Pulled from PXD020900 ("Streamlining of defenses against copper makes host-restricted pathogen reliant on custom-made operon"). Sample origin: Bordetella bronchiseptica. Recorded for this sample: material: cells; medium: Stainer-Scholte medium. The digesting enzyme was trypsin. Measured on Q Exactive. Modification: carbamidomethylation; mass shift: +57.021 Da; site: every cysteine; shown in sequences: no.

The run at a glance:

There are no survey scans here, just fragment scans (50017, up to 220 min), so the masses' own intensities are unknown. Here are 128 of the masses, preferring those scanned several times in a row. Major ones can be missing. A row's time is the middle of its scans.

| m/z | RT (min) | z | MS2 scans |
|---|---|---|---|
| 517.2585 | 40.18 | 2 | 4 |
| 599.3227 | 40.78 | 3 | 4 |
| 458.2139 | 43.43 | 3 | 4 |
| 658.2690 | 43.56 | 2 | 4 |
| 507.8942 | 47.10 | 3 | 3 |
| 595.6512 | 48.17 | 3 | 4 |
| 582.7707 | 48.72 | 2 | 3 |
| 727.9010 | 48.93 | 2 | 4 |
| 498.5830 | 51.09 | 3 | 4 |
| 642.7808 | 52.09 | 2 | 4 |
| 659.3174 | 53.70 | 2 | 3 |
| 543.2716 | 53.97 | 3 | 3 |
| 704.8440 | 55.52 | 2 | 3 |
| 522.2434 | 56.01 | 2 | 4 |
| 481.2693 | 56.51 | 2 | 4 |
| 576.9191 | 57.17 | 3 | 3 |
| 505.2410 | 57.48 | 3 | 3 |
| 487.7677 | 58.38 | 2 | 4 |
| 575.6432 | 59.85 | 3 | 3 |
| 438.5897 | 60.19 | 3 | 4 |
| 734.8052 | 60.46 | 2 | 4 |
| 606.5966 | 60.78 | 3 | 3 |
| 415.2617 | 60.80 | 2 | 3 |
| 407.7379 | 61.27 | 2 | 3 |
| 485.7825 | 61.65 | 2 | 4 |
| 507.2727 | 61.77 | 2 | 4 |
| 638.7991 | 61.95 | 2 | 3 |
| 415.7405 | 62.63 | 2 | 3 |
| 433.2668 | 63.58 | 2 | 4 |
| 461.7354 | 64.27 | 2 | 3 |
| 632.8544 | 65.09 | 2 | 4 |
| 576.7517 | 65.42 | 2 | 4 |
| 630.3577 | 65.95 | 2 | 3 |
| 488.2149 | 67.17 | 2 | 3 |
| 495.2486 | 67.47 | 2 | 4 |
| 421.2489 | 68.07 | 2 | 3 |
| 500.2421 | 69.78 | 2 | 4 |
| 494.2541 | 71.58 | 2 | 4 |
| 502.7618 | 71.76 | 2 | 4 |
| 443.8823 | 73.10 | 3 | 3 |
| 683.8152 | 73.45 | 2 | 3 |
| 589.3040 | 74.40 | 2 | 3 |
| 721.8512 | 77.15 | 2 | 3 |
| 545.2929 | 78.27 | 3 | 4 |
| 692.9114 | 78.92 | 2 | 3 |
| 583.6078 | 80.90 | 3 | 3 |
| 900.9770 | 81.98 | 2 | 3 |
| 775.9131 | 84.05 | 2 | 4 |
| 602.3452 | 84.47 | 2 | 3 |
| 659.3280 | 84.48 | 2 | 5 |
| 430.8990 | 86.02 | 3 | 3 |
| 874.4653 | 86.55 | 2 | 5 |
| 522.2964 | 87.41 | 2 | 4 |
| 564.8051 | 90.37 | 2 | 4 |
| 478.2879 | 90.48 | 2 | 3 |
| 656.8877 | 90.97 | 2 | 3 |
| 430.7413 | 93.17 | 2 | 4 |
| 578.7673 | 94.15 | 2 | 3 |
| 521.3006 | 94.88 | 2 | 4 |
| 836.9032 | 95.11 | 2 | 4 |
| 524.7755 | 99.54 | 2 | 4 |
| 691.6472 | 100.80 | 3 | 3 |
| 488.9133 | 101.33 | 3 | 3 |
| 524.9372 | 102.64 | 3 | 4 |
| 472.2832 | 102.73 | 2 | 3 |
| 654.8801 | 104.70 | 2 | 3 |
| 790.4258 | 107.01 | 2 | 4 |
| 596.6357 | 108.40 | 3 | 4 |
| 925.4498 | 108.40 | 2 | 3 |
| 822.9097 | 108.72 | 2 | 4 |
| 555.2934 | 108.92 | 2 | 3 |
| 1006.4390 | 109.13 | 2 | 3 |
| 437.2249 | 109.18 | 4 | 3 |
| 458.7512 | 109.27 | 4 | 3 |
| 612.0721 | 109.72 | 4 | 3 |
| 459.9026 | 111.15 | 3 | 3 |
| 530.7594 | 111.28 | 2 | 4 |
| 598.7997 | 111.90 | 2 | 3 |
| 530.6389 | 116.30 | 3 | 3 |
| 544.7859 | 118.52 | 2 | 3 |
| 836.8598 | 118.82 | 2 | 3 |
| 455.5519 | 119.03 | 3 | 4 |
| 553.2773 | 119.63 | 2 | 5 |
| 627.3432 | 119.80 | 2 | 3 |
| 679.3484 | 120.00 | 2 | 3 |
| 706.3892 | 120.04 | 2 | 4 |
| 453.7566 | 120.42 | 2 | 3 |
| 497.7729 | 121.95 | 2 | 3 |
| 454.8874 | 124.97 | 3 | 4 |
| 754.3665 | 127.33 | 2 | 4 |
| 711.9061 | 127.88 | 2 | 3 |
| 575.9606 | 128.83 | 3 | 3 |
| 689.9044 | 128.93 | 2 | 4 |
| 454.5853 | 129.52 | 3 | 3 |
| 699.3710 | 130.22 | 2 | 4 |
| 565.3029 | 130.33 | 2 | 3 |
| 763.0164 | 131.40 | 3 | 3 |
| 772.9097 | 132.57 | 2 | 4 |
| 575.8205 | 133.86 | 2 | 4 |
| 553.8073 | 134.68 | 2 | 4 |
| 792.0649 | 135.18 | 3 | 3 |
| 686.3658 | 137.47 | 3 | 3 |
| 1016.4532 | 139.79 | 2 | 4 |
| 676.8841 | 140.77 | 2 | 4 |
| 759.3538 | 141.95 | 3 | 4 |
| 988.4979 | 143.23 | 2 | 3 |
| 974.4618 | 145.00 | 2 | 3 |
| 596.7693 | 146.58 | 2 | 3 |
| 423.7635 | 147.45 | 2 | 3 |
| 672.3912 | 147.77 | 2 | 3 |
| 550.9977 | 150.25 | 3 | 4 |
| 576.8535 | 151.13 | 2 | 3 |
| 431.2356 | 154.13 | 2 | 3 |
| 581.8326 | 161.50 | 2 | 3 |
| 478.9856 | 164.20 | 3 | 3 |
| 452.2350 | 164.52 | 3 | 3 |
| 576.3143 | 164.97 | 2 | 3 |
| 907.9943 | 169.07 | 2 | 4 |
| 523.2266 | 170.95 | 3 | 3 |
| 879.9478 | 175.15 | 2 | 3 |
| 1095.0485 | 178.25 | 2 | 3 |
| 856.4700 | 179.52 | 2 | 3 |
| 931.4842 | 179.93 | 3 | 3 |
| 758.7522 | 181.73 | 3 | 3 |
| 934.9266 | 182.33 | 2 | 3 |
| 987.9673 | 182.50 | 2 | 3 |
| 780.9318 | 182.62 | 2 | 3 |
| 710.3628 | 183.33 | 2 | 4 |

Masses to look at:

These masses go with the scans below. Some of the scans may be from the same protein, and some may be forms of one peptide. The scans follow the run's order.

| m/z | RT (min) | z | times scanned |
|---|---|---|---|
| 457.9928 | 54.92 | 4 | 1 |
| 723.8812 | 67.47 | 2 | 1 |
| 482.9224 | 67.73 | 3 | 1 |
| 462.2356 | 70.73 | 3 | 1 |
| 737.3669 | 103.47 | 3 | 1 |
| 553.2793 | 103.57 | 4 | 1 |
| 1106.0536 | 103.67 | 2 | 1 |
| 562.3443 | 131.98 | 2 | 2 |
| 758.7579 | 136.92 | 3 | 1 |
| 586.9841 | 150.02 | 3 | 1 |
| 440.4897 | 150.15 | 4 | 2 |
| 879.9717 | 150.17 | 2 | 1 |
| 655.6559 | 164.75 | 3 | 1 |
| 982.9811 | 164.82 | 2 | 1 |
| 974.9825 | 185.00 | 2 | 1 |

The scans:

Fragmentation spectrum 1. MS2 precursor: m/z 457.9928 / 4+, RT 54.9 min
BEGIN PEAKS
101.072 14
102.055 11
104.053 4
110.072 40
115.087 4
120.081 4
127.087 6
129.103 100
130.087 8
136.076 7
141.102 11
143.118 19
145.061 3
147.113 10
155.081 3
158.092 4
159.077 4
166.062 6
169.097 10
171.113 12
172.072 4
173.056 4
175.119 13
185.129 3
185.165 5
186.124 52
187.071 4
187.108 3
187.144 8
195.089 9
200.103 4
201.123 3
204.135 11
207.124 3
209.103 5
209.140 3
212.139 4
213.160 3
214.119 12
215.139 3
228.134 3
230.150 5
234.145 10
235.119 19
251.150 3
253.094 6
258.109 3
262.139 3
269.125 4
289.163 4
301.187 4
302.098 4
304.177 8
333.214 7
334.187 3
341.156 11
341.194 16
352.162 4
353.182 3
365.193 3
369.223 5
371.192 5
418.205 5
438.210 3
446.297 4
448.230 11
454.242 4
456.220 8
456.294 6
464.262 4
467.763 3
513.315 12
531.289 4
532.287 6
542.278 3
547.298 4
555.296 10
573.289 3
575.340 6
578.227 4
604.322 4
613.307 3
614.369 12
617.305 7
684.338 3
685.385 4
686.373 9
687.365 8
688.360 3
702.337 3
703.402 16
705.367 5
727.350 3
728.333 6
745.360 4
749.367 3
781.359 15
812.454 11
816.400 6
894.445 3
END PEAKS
Candidate sequences:
1. EPRAPVVTVMGHVDHGK, probable
From: Translation initiation factor IF-2 (infB, Q7WHG2)
Annotated peaks: {"a1": 102.055, "imm(M)": 104.053, "imm(H)": 110.072, "y1-18": 129.103, "y1-17": 130.087, "y1": 147.113, "y2-18": 186.124, "y2-17": 187.108, "y2": 204.135, "y3": 341.194, "b3-18": 365.193, "y4-18": 438.210, "b4": 454.242, "y4": 456.220, "b10-17^2+": 532.287, "y5": 555.296, "b13^2+": 687.365, "y13^2+": 688.360, "y7": 749.367}

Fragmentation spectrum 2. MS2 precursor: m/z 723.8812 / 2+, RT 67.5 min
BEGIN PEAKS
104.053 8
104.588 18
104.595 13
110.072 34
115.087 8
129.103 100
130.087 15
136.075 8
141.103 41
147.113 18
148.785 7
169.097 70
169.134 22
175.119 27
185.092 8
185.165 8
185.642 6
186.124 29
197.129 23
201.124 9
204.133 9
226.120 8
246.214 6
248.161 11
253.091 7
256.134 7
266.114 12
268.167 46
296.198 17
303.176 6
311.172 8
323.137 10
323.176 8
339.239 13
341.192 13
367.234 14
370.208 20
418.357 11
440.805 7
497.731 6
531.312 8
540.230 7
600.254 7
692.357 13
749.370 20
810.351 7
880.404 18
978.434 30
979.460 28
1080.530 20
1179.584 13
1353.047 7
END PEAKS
Compared with scan 1, this peptide measures about 382.19 Da lighter. Shared peaks include that scan's y1, y2, y3 and y7.
Candidate sequences:
1. APVVTVMGHVDHGK, confident
From: Translation initiation factor IF-2 (infB, Q7WHG2)
Annotated peaks: {"imm(M)": 104.053, "imm(H)": 110.072, "y1-18": 129.103, "y1-17": 130.087, "a2": 141.103, "y1": 147.113, "b2": 169.097, "int. PV-28": 169.134, "y2-18": 186.124, "int. PV": 197.129, "int. VT": 201.124, "y2": 204.133, "b3": 268.167, "int. PVV": 296.198, "a4": 339.239, "y3": 341.192, "b4": 367.234, "y6": 692.357, "y7": 749.370, "y8": 880.404, "y9": 979.460, "y10": 1080.530, "y11": 1179.584}

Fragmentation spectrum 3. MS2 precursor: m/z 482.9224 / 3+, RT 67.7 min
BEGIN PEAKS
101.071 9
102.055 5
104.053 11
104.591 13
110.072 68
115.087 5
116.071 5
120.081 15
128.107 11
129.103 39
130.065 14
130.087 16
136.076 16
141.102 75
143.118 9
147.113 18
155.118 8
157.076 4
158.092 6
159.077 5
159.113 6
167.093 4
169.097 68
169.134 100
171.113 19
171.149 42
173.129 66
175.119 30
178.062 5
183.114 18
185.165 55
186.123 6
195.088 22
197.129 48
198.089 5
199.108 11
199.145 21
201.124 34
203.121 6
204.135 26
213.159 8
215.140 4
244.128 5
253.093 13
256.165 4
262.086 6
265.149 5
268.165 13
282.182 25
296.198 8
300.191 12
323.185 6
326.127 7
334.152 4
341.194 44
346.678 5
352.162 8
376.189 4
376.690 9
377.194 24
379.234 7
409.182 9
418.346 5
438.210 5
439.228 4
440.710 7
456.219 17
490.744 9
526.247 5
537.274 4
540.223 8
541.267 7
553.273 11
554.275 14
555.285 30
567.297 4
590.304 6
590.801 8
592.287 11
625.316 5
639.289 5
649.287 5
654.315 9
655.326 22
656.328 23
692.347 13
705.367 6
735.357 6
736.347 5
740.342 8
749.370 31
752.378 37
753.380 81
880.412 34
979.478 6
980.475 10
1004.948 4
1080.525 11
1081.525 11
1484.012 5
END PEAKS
Same neutral mass as scan 2, in a different charge state and at about the same time. Shared peaks include scan 2's y1, y2, y3, y6, y7, y8, y9 and y10.
Candidate sequences:
1. APVVTVMGHVDHGK, confident
From: Translation initiation factor IF-2 (infB, Q7WHG2)
Annotated peaks: {"imm(M)": 104.053, "imm(H)": 110.072, "y1-18": 129.103, "y1-17": 130.087, "a2": 141.102, "y1": 147.113, "b2": 169.097, "y2-18": 186.123, "y2": 204.135, "b3": 268.165, "int. VVT-18": 282.182, "int. PVV": 296.198, "int. VVT": 300.191, "y3-18": 323.185, "int. MGH": 326.127, "y3": 341.194, "y6^2+": 346.678, "int. HVD": 352.162, "int. GHVD": 409.182, "y4-18": 438.210, "y8^2+": 440.710, "y4": 456.219, "y5-18": 537.274, "y5": 555.285, "y11^2+": 590.304, "y11^2+ isotope": 590.801, "y6": 692.347, "y7": 749.370, "y8": 880.412, "y9": 979.478, "y10": 1080.525, "y10 isotope": 1081.525}

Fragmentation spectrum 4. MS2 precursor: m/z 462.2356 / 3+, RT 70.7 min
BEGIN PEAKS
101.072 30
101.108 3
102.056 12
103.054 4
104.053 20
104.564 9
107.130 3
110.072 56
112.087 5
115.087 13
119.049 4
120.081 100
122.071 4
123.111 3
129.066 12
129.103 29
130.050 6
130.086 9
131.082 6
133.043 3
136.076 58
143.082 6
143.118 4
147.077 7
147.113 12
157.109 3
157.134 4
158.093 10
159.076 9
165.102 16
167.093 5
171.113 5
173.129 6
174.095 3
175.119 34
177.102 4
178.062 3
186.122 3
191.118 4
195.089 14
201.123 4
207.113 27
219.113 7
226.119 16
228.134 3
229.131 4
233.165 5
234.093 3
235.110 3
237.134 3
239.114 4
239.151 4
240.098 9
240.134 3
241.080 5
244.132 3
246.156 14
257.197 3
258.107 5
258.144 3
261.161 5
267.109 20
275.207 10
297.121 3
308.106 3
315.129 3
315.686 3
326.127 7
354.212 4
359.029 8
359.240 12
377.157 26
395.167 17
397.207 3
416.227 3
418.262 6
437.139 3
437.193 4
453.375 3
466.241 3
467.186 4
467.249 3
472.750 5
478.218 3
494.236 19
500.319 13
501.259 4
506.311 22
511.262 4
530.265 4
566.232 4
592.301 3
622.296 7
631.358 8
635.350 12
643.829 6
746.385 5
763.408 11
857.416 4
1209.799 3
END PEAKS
Candidate sequences:
1. HEQVQQEFIAR, confident
From: Translation initiation factor IF-2 (infB, Q7WHG2)
Annotated peaks: {"imm(Q)": 101.072, "imm(E)": 102.056, "imm(H)": 110.072, "imm(R-17)": 112.087, "imm(F)": 120.081, "y1-18": 157.109, "y1-17": 158.093, "y1": 175.119, "y2-17": 229.131, "a2": 239.114, "y2": 246.156, "b2": 267.109, "y3": 359.240, "b3-18": 377.157, "b3": 395.167, "a4": 466.241, "b4": 494.236, "y4": 506.311, "b5": 622.296, "y5": 635.350, "y6-17": 746.385, "y6": 763.408}

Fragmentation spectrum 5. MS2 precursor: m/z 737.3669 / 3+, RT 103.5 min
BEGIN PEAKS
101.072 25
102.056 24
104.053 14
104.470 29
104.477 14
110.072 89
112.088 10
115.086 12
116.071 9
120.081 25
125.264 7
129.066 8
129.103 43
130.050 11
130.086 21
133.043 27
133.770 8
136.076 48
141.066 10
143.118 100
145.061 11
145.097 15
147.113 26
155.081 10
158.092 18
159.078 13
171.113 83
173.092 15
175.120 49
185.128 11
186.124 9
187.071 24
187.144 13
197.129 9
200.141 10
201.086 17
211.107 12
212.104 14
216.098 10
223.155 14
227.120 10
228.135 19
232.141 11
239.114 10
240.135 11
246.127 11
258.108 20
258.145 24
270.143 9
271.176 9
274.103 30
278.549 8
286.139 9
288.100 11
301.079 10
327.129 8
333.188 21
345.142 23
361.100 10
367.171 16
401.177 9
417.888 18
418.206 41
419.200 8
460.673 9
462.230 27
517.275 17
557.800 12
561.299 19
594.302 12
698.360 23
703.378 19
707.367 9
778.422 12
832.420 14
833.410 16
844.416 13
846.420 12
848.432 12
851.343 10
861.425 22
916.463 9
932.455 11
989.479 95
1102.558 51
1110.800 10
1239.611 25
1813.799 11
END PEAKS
Candidate sequences:
1. VASGEAGGITQHIGAYHVETGR, confident
From: Translation initiation factor IF-2 (infB, Q7WHG2)
Annotated peaks: {"imm(Q)": 101.072, "imm(E)": 102.056, "imm(H)": 110.072, "imm(R-17)": 112.088, "int. AG": 129.066, "imm(Y)": 136.076, "int. AS-18": 141.066, "a2": 143.118, "int. SG": 145.061, "y1-17": 158.092, "int. AS": 159.078, "b2": 171.113, "int. EA-28": 173.092, "y1": 175.120, "int. GE": 187.071, "int. EA": 201.086, "int. ASG": 216.098, "int. GGI": 228.135, "y2": 232.141, "b3-18": 240.135, "int. GEA": 258.108, "b3": 258.145, "int. SGE": 274.103, "y3": 333.188, "int. ASGE": 345.142, "int. TQH": 367.171, "y4": 462.230, "y5": 561.299, "y6": 698.360, "y16^2+": 848.432, "y7": 861.425, "y8": 932.455, "y9": 989.479, "y10": 1102.558, "y11": 1239.611}
Probable second peptide in the scan: MSCLM(+15.99)ESVVGGER (2+, m/z 735.83): y4 418.206, y5 517.275, y7 703.378, y8 832.420

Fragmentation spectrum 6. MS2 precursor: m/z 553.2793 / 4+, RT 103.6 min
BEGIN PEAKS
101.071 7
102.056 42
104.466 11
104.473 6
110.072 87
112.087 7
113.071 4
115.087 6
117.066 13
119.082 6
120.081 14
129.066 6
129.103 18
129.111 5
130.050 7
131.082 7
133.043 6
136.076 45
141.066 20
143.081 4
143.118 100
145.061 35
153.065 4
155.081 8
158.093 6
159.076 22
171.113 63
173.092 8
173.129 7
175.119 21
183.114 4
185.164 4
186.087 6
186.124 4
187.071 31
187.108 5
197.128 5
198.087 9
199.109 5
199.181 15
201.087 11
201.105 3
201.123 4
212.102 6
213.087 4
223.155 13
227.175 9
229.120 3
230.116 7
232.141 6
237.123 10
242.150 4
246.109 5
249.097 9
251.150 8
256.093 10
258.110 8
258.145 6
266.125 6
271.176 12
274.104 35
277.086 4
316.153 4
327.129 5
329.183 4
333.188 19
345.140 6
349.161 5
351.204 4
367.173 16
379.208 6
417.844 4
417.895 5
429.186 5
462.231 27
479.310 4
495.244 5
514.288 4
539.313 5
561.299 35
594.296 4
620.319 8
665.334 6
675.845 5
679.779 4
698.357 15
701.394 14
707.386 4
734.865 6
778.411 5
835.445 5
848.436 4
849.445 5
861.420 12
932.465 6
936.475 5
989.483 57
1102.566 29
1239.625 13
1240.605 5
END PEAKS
Same neutral mass as scan 5, at another charge and at about the same time. Shared peaks include scan 5's y5, y6, y7, y8, y9, y10, y11 and y16^2+.
Candidate sequences:
1. VASGEAGGITQHIGAYHVETGR, confident
From: Translation initiation factor IF-2 (infB, Q7WHG2)
Annotated peaks: {"imm(Q)": 101.071, "imm(E)": 102.056, "imm(H)": 110.072, "imm(R-17)": 112.087, "int. SG-28": 117.066, "int. AG": 129.066, "int. AS-28": 131.082, "imm(Y)": 136.076, "int. AS-18": 141.066, "a2": 143.118, "int. SG": 145.061, "y1-17": 158.093, "int. AS": 159.076, "b2": 171.113, "int. EA-28": 173.092, "y1": 175.119, "int. AGG": 186.087, "int. GE": 187.071, "int. EA": 201.087, "int. VE-28": 201.123, "int. TQ-18": 212.102, "int. HI-28": 223.155, "int. VE": 229.120, "int. TQ": 230.116, "y2": 232.141, "int. IGA": 242.150, "int. HI": 251.150, "int. SGE-18": 256.093, "int. GEA": 258.110, "b3": 258.145, "int. QH": 266.125, "int. SGE": 274.104, "int. GGIT": 329.183, "y3": 333.188, "int. ASGE": 345.140, "int. TQH-18": 349.161, "int. TQH": 367.173, "int. QHI": 379.208, "int. GAYH": 429.186, "y4": 462.231, "y9^2+": 495.244, "y5": 561.299, "y11^2+": 620.319, "y6": 698.357, "y13^2+": 734.865, "y16^2+": 848.436, "y7": 861.420, "y8": 932.465, "y9": 989.483, "y10": 1102.566, "y11": 1239.625}

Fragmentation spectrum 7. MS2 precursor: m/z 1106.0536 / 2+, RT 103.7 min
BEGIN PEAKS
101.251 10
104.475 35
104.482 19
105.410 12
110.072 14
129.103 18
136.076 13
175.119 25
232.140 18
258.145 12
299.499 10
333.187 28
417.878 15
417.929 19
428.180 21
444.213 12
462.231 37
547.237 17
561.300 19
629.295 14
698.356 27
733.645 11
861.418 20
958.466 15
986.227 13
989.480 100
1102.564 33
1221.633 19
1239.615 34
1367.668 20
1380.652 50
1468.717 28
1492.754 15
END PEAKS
Candidate sequences:
1. VASGEAGGITQHIGAYHVETGR selected as M+1, confident
From: Translation initiation factor IF-2 (infB, Q7WHG2)
Annotated peaks: {"imm(H)": 110.072, "imm(Y)": 136.076, "y1": 175.119, "y2": 232.140, "b3": 258.145, "y3": 333.187, "b5": 444.213, "y4": 462.231, "y5": 561.300, "b8": 629.295, "y6": 698.356, "y7": 861.418, "y9": 989.480, "y10": 1102.564, "b13": 1221.633, "y11": 1239.615, "y12": 1367.668, "y13": 1468.717}

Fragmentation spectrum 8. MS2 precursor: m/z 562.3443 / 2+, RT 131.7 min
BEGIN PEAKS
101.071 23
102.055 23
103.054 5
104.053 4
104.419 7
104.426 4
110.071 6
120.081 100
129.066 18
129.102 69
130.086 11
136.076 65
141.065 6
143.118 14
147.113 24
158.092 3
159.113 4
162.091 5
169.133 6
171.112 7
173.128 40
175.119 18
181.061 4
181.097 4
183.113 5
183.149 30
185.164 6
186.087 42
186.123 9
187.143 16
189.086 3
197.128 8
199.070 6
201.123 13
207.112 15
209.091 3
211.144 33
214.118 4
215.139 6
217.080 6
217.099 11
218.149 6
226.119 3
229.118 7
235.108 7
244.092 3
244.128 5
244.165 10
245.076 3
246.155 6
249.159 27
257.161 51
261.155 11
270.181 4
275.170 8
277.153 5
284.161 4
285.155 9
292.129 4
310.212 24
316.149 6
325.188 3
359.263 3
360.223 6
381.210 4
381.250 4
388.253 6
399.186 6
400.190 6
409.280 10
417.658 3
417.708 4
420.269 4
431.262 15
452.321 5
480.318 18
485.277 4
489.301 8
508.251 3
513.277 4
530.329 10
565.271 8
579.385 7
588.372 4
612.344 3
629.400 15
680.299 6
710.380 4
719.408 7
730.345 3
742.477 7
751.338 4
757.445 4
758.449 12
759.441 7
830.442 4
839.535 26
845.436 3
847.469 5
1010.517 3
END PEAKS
Candidate sequences:
1. AGGVPLVVAVNK, confident
From: Translation initiation factor IF-2 (infB, Q7WHG2)
Annotated peaks: {"a2": 101.071, "b2": 129.066, "y1-18": 129.102, "y1-17": 130.086, "y1": 147.113, "a3": 158.092, "b3": 186.087, "y2-17": 244.128, "a4": 257.161, "y2": 261.155, "b4": 285.155, "y3": 360.223, "y8^2+": 420.269, "y4": 431.262, "y5": 530.329, "y6": 629.400, "y7": 742.477, "y8": 839.535}

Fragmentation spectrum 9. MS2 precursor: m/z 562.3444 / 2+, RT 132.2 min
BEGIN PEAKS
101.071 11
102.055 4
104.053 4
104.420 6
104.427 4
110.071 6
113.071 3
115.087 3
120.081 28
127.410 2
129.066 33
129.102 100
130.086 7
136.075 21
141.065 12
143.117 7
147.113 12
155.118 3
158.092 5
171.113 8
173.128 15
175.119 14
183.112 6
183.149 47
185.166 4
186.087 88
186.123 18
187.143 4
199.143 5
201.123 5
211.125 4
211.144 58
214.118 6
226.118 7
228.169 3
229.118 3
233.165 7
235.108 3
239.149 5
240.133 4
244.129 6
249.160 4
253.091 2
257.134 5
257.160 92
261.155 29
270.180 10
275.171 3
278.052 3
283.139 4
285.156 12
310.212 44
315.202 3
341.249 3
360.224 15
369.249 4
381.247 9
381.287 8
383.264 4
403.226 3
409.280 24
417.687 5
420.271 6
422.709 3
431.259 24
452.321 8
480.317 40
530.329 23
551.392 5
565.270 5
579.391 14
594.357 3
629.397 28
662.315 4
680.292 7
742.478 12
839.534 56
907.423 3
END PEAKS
Same precursor as scan 8. Recurring here: that scan's y2, y3, y4, y5, y6, y7, y8 and y8^2+.
Candidate sequences:
1. AGGVPLVVAVNK, confident
From: Translation initiation factor IF-2 (infB, Q7WHG2)
Annotated peaks: {"a2": 101.071, "b2": 129.066, "y1-18": 129.102, "y1-17": 130.086, "y1": 147.113, "a3": 158.092, "b3": 186.087, "int. GGV": 214.118, "y2-17": 244.129, "a4": 257.160, "y2": 261.155, "int. VVA": 270.180, "b4": 285.156, "int. VPL": 310.212, "y6^2+": 315.202, "y3": 360.224, "int. VVAV": 369.249, "int. LVVA": 383.264, "int. VPLV": 409.280, "y8^2+": 420.271, "y4": 431.259, "int. PLVVA": 480.317, "y5": 530.329, "b7": 594.357, "y6": 629.397, "y7": 742.478, "y8": 839.534}

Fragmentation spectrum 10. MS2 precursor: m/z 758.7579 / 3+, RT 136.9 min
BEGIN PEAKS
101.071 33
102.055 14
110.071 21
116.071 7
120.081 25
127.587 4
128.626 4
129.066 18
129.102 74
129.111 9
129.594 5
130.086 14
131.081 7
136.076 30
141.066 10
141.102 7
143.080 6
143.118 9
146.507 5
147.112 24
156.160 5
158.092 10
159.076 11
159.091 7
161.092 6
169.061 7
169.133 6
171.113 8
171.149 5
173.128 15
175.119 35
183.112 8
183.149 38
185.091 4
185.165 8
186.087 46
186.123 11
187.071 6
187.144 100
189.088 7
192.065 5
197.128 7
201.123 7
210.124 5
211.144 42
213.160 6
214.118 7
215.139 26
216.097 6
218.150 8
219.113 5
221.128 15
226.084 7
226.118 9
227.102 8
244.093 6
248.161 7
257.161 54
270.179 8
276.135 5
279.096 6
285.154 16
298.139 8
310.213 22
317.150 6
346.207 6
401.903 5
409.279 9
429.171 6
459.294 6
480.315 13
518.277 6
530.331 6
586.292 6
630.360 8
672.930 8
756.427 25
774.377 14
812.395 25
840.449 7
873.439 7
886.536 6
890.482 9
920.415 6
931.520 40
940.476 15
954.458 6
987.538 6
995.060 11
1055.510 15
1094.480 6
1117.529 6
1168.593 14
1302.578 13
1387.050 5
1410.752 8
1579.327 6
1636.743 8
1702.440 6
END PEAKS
Candidate sequences:
1. AGGVPLVVAVNKIDKPEANPER selected as M+1, confident
From: Translation initiation factor IF-2 (infB, Q7WHG2)
Annotated peaks: {"a2": 101.071, "imm(E)": 102.055, "b2": 129.066, "a3": 158.092, "y1": 175.119, "b3": 186.087, "a4": 257.161, "b4": 285.154, "y5": 586.292, "y7": 812.395, "y15^2+": 840.449, "y8": 940.476, "y18^2+": 995.060, "y9": 1055.510, "y10": 1168.593, "y12": 1410.752}

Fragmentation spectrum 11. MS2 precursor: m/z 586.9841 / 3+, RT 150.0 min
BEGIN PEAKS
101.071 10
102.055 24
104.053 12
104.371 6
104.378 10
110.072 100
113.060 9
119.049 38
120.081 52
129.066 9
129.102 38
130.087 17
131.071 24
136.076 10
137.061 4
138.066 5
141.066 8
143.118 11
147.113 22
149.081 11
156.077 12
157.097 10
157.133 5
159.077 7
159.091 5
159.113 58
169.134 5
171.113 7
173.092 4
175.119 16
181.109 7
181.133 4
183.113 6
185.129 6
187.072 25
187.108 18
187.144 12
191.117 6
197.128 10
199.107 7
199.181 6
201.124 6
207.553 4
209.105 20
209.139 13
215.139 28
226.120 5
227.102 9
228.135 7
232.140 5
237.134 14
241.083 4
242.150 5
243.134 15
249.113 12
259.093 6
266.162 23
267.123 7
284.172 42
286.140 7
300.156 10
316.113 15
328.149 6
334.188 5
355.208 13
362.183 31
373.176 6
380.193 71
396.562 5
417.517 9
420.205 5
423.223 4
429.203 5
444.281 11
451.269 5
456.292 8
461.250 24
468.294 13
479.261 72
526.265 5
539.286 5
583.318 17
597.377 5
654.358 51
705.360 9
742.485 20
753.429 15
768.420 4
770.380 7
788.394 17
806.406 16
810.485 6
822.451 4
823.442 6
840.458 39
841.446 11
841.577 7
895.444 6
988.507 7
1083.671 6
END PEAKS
Candidate sequences:
1. EIHVPETISVADLAHK, confident
From: Translation initiation factor IF-2 (infB, Q7WHG2)
Annotated peaks: {"a1": 102.055, "imm(H)": 110.072, "y1-18": 129.102, "y1-17": 130.087, "int. VA-28": 143.118, "y1": 147.113, "int. LA-28": 157.133, "int. AD-28": 159.077, "int. SV-28": 159.113, "int. VP-28": 169.134, "int. VA": 171.113, "int. AH-28": 181.109, "int. IS-18": 183.113, "int. LA": 185.129, "int. AD": 187.072, "int. SV": 187.108, "int. VP": 197.128, "int. PE-28": 199.107, "int. IS": 201.124, "int. AH": 209.105, "int. HV-28": 209.139, "a2": 215.139, "int. PE": 227.102, "int. HV": 237.134, "b2": 243.134, "y2-18": 266.162, "y2": 284.172, "int. VAD": 286.140, "int. ADL": 300.156, "int. PET": 328.149, "int. HVP": 334.188, "y3": 355.208, "b3-18": 362.183, "b3": 380.193, "y4-17": 451.269, "b4-18": 461.250, "y4": 468.294, "b4": 479.261, "y5": 583.318, "y6": 654.358, "b6": 705.360, "y7": 753.429, "b7-18": 788.394, "b7": 806.406, "y8-18": 822.451, "y8": 840.458, "b9-18": 988.507}

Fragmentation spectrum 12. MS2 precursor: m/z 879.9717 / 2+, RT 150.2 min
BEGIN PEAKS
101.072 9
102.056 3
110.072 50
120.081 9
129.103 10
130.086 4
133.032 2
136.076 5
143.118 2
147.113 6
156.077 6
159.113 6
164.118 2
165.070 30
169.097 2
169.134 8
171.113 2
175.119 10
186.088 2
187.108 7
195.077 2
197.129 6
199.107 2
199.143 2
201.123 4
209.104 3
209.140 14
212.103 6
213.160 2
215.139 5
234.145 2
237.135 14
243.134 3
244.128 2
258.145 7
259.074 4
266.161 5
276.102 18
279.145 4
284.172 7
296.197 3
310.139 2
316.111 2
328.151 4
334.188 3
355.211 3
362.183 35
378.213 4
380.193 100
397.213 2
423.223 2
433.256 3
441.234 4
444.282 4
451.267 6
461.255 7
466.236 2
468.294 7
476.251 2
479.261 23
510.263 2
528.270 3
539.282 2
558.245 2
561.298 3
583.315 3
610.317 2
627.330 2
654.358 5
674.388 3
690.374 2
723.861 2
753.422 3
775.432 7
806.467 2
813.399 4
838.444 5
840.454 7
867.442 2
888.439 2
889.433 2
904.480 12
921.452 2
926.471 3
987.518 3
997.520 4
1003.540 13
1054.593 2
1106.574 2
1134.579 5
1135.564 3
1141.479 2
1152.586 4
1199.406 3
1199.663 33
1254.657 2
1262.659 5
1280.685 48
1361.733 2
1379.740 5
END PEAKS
The same neutral mass as scan 11, in a different charge state and at about the same time. The peaks in common include that scan's y1, y2, y3, y4, y5, y6, y7 and y8.
Candidate sequences:
1. EIHVPETISVADLAHK, confident
From: Translation initiation factor IF-2 (infB, Q7WHG2)
Annotated peaks: {"a1": 102.056, "imm(H)": 110.072, "y1-18": 129.103, "y1-17": 130.086, "int. VA-28": 143.118, "y1": 147.113, "int. SV-28": 159.113, "int. SV-18": 169.097, "int. VP-28": 169.134, "int. VA": 171.113, "int. SV": 187.108, "int. VP": 197.129, "int. IS": 201.123, "int. AH": 209.104, "int. HV-28": 209.140, "a2": 215.139, "int. HV": 237.135, "b2": 243.134, "int. SVA": 258.145, "y2-18": 266.161, "y2": 284.172, "int. PET-18": 310.139, "int. PET": 328.151, "int. HVP": 334.188, "y3": 355.211, "b3-18": 362.183, "b3": 380.193, "int. PETI": 441.234, "y4-17": 451.267, "b4-18": 461.255, "y4": 468.294, "b4": 479.261, "int. PETIS": 528.270, "y5": 583.315, "y6": 654.358, "y13^2+": 690.374, "y7": 753.422, "y8": 840.454, "y10": 1054.593, "y12-18": 1262.659, "y12": 1280.685, "y13-18": 1361.733, "y13": 1379.740}

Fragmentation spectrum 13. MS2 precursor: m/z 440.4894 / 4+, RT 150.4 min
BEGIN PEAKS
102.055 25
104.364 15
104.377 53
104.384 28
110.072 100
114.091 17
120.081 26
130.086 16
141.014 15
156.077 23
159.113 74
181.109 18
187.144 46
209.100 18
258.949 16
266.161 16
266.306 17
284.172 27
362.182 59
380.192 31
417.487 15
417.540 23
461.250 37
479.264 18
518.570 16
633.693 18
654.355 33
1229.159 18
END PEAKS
The same neutral mass as scan 12, in a different charge state and at about the same time. Recurring here: scan 12's b3, b4, y2 and y6.
Candidate sequences:
1. EIHVPETISVADLAHK, probable
From: Translation initiation factor IF-2 (infB, Q7WHG2)
Annotated peaks: {"a1": 102.055, "imm(H)": 110.072, "y1-17": 130.086, "y2-18": 266.161, "y2": 284.172, "b3-18": 362.182, "b3": 380.192, "b4-18": 461.250, "b4": 479.264, "y6": 654.355}

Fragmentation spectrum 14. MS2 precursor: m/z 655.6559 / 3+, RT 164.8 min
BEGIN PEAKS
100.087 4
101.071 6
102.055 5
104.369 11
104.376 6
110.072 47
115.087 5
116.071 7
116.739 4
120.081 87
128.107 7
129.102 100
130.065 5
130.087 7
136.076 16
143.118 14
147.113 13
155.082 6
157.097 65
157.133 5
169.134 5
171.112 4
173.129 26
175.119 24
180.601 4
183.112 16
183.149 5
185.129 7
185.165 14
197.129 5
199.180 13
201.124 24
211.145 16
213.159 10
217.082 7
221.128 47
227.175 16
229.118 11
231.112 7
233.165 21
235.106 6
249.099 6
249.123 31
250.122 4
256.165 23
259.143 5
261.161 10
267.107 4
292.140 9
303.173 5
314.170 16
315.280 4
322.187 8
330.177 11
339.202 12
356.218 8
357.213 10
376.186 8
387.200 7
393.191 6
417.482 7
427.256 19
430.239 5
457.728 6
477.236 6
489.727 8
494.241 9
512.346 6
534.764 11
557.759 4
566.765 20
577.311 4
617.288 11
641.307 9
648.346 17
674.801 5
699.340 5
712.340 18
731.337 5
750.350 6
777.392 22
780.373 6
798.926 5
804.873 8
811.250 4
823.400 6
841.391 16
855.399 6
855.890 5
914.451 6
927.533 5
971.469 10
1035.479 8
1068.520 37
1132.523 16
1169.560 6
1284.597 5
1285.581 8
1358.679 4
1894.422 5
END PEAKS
Candidate sequences:
1. GVVTFLDTPGHEAFTAM(+15.99)R, confident
From: Translation initiation factor IF-2 (infB, Q7WHG2)
Annotated peaks: {"imm(E)": 102.055, "imm(H)": 110.072, "imm(F)": 120.081, "a2": 129.102, "int. PG": 155.082, "b2": 157.097, "int. VT-28": 173.129, "y1": 175.119, "int. VT-18": 183.112, "int. VT": 201.124, "int. DT": 217.082, "int. TF-28": 221.128, "int. LD": 229.118, "int. TF-18": 231.112, "int. FL-28": 233.165, "int. HE-18": 249.099, "int. TF": 249.123, "b3": 256.165, "int. FL": 261.161, "int. HE": 267.107, "int. PGH": 292.140, "b4-18": 339.202, "b4": 357.213, "int. FLD": 376.186, "y3": 393.191, "y4-64": 430.239, "y8-64^2+": 457.728, "int. TFLD": 477.236, "y8^2+": 489.727, "y4": 494.241, "y10-64^2+": 534.764, "y10-18^2+": 557.759, "y10^2+": 566.765, "y5-64": 577.311, "y11^2+": 617.288, "y5": 641.307, "y6-64": 648.346, "y12^2+": 674.801, "y13-64^2+": 699.340, "y6": 712.340, "y13^2+": 731.337, "y7-64": 777.392, "y14^2+": 804.873, "y15-64^2+": 823.400, "y7": 841.391, "y15^2+": 855.399, "y8-64": 914.451, "y9-64": 971.469, "y9": 1035.479, "y10-64": 1068.520, "y10": 1132.523, "y12-64": 1284.597}

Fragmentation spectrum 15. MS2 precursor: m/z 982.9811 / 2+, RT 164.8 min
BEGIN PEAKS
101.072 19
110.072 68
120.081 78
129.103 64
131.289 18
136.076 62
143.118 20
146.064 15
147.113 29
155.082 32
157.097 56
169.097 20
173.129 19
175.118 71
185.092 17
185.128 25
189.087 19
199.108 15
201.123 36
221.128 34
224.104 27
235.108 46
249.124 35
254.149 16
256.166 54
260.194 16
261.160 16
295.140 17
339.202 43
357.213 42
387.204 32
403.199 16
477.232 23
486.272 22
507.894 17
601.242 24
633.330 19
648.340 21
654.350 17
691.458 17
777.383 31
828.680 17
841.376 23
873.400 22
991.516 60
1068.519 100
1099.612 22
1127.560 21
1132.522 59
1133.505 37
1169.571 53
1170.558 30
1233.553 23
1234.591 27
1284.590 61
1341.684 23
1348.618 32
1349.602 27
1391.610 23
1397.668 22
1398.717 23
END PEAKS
Same neutral mass as scan 14, at another charge and at about the same time. Shared peaks include that scan's b2, b3, b4, y1, y7 and y10.
Candidate sequences:
1. GVVTFLDTPGHEAFTAM(+15.99)R, probable
From: Translation initiation factor IF-2 (infB, Q7WHG2)
Annotated peaks: {"imm(H)": 110.072, "imm(F)": 120.081, "a2": 129.103, "b2": 157.097, "y1": 175.118, "b3": 256.166, "b4-18": 339.202, "b4": 357.213, "int. TFLD": 477.232, "b5-18": 486.272, "y7": 841.376, "y10-64": 1068.519, "y10": 1132.522, "y11-64": 1169.571, "y11": 1233.553, "y12-64": 1284.590}

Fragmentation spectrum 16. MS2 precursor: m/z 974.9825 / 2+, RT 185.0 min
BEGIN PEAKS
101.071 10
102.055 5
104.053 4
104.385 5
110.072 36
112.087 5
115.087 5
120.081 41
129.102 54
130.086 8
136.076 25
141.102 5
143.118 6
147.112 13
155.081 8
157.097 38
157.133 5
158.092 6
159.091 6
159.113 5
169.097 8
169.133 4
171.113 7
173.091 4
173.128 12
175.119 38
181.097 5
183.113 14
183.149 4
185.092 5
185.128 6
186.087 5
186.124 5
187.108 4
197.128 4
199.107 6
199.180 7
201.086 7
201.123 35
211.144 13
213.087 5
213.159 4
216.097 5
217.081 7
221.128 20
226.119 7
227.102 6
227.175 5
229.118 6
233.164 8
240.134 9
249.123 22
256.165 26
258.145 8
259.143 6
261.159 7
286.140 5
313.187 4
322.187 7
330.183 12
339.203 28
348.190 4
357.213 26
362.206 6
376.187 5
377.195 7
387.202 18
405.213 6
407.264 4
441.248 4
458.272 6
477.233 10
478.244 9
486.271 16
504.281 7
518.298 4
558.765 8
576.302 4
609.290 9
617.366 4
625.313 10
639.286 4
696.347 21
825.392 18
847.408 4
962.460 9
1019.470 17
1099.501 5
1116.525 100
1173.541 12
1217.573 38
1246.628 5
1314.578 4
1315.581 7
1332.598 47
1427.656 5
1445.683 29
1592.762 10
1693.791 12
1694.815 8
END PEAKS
Compared with scan 14, this peptide measures about 16.00 Da lighter. Shared peaks include scan 14's b2, b3, b4 and y1. Moved by the same mass: scan 14's y3 to 377.195, y4 to 478.244, y5 to 625.313, y6 to 696.347, y7 to 825.392.
Candidate sequences:
1. GVVTFLDTPGHEAFTAMR, confident
From: Translation initiation factor IF-2 (infB, Q7WHG2)
Annotated peaks: {"imm(E)": 102.055, "imm(M)": 104.053, "imm(H)": 110.072, "imm(R-17)": 112.087, "imm(F)": 120.081, "a2": 129.102, "int. PG": 155.081, "b2": 157.097, "y1-17": 158.092, "int. TP-28": 171.113, "int. TA": 173.091, "int. VT-28": 173.128, "y1": 175.119, "int. TP-18": 181.097, "int. VT-18": 183.113, "int. TP": 199.107, "int. EA": 201.086, "int. VT": 201.123, "int. DT": 217.081, "int. TF-28": 221.128, "int. LD": 229.118, "int. FL-28": 233.164, "int. TF": 249.123, "b3": 256.165, "int. FL": 261.159, "int. VTF-18": 330.183, "b4-18": 339.203, "int. VTF": 348.190, "b4": 357.213, "int. TFL": 362.206, "int. FLD": 376.187, "y3": 377.195, "int. TFLD": 477.233, "y4": 478.244, "b5-18": 486.271, "b5": 504.281, "y10^2+": 558.765, "y11^2+": 609.290, "b6": 617.366, "y5": 625.313, "int. PGHEAF": 639.286, "y6": 696.347, "y7": 825.392, "y15^2+": 847.408, "y8": 962.460, "y9": 1019.470, "y10-17": 1099.501, "y10": 1116.525, "y11": 1217.573, "y12-18": 1314.578, "y12-17": 1315.581, "y12": 1332.598, "y13": 1445.683, "y14": 1592.762, "y15": 1693.791}

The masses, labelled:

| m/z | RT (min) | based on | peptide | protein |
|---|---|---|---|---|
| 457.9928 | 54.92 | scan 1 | EPRAPVVTVMGHVDHGK | infB |
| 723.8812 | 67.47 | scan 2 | APVVTVMGHVDHGK | infB |
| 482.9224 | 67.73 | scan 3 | APVVTVMGHVDHGK | infB |
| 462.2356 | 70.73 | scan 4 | HEQVQQEFIAR | infB |
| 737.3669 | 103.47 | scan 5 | VASGEAGGITQHIGAYHVETGR | infB |
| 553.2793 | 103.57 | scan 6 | VASGEAGGITQHIGAYHVETGR | infB |
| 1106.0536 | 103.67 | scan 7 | VASGEAGGITQHIGAYHVETGR selected as M+1 | infB |
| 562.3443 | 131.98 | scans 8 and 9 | AGGVPLVVAVNK | infB |
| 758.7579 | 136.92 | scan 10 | AGGVPLVVAVNKIDKPEANPER selected as M+1 | infB |
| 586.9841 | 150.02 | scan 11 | EIHVPETISVADLAHK | infB |
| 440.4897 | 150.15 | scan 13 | EIHVPETISVADLAHK | infB |
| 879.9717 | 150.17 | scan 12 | EIHVPETISVADLAHK | infB |
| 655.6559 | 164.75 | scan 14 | GVVTFLDTPGHEAFTAM(+15.99)R | infB |
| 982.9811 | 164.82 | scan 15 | GVVTFLDTPGHEAFTAM(+15.99)R | infB |
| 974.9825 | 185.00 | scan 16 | GVVTFLDTPGHEAFTAMR | infB |

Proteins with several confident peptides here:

- Scans 1, 2, 3, 4, 5, 6, 7, 8, 9, 10, 11, 12, 13, 14, 15 and 16: 8 peptides of Translation initiation factor IF-2 (infB, Q7WHG2). These scans cover residues 406-432, 497-513, 525-564 and 597-618 of its 997 residues.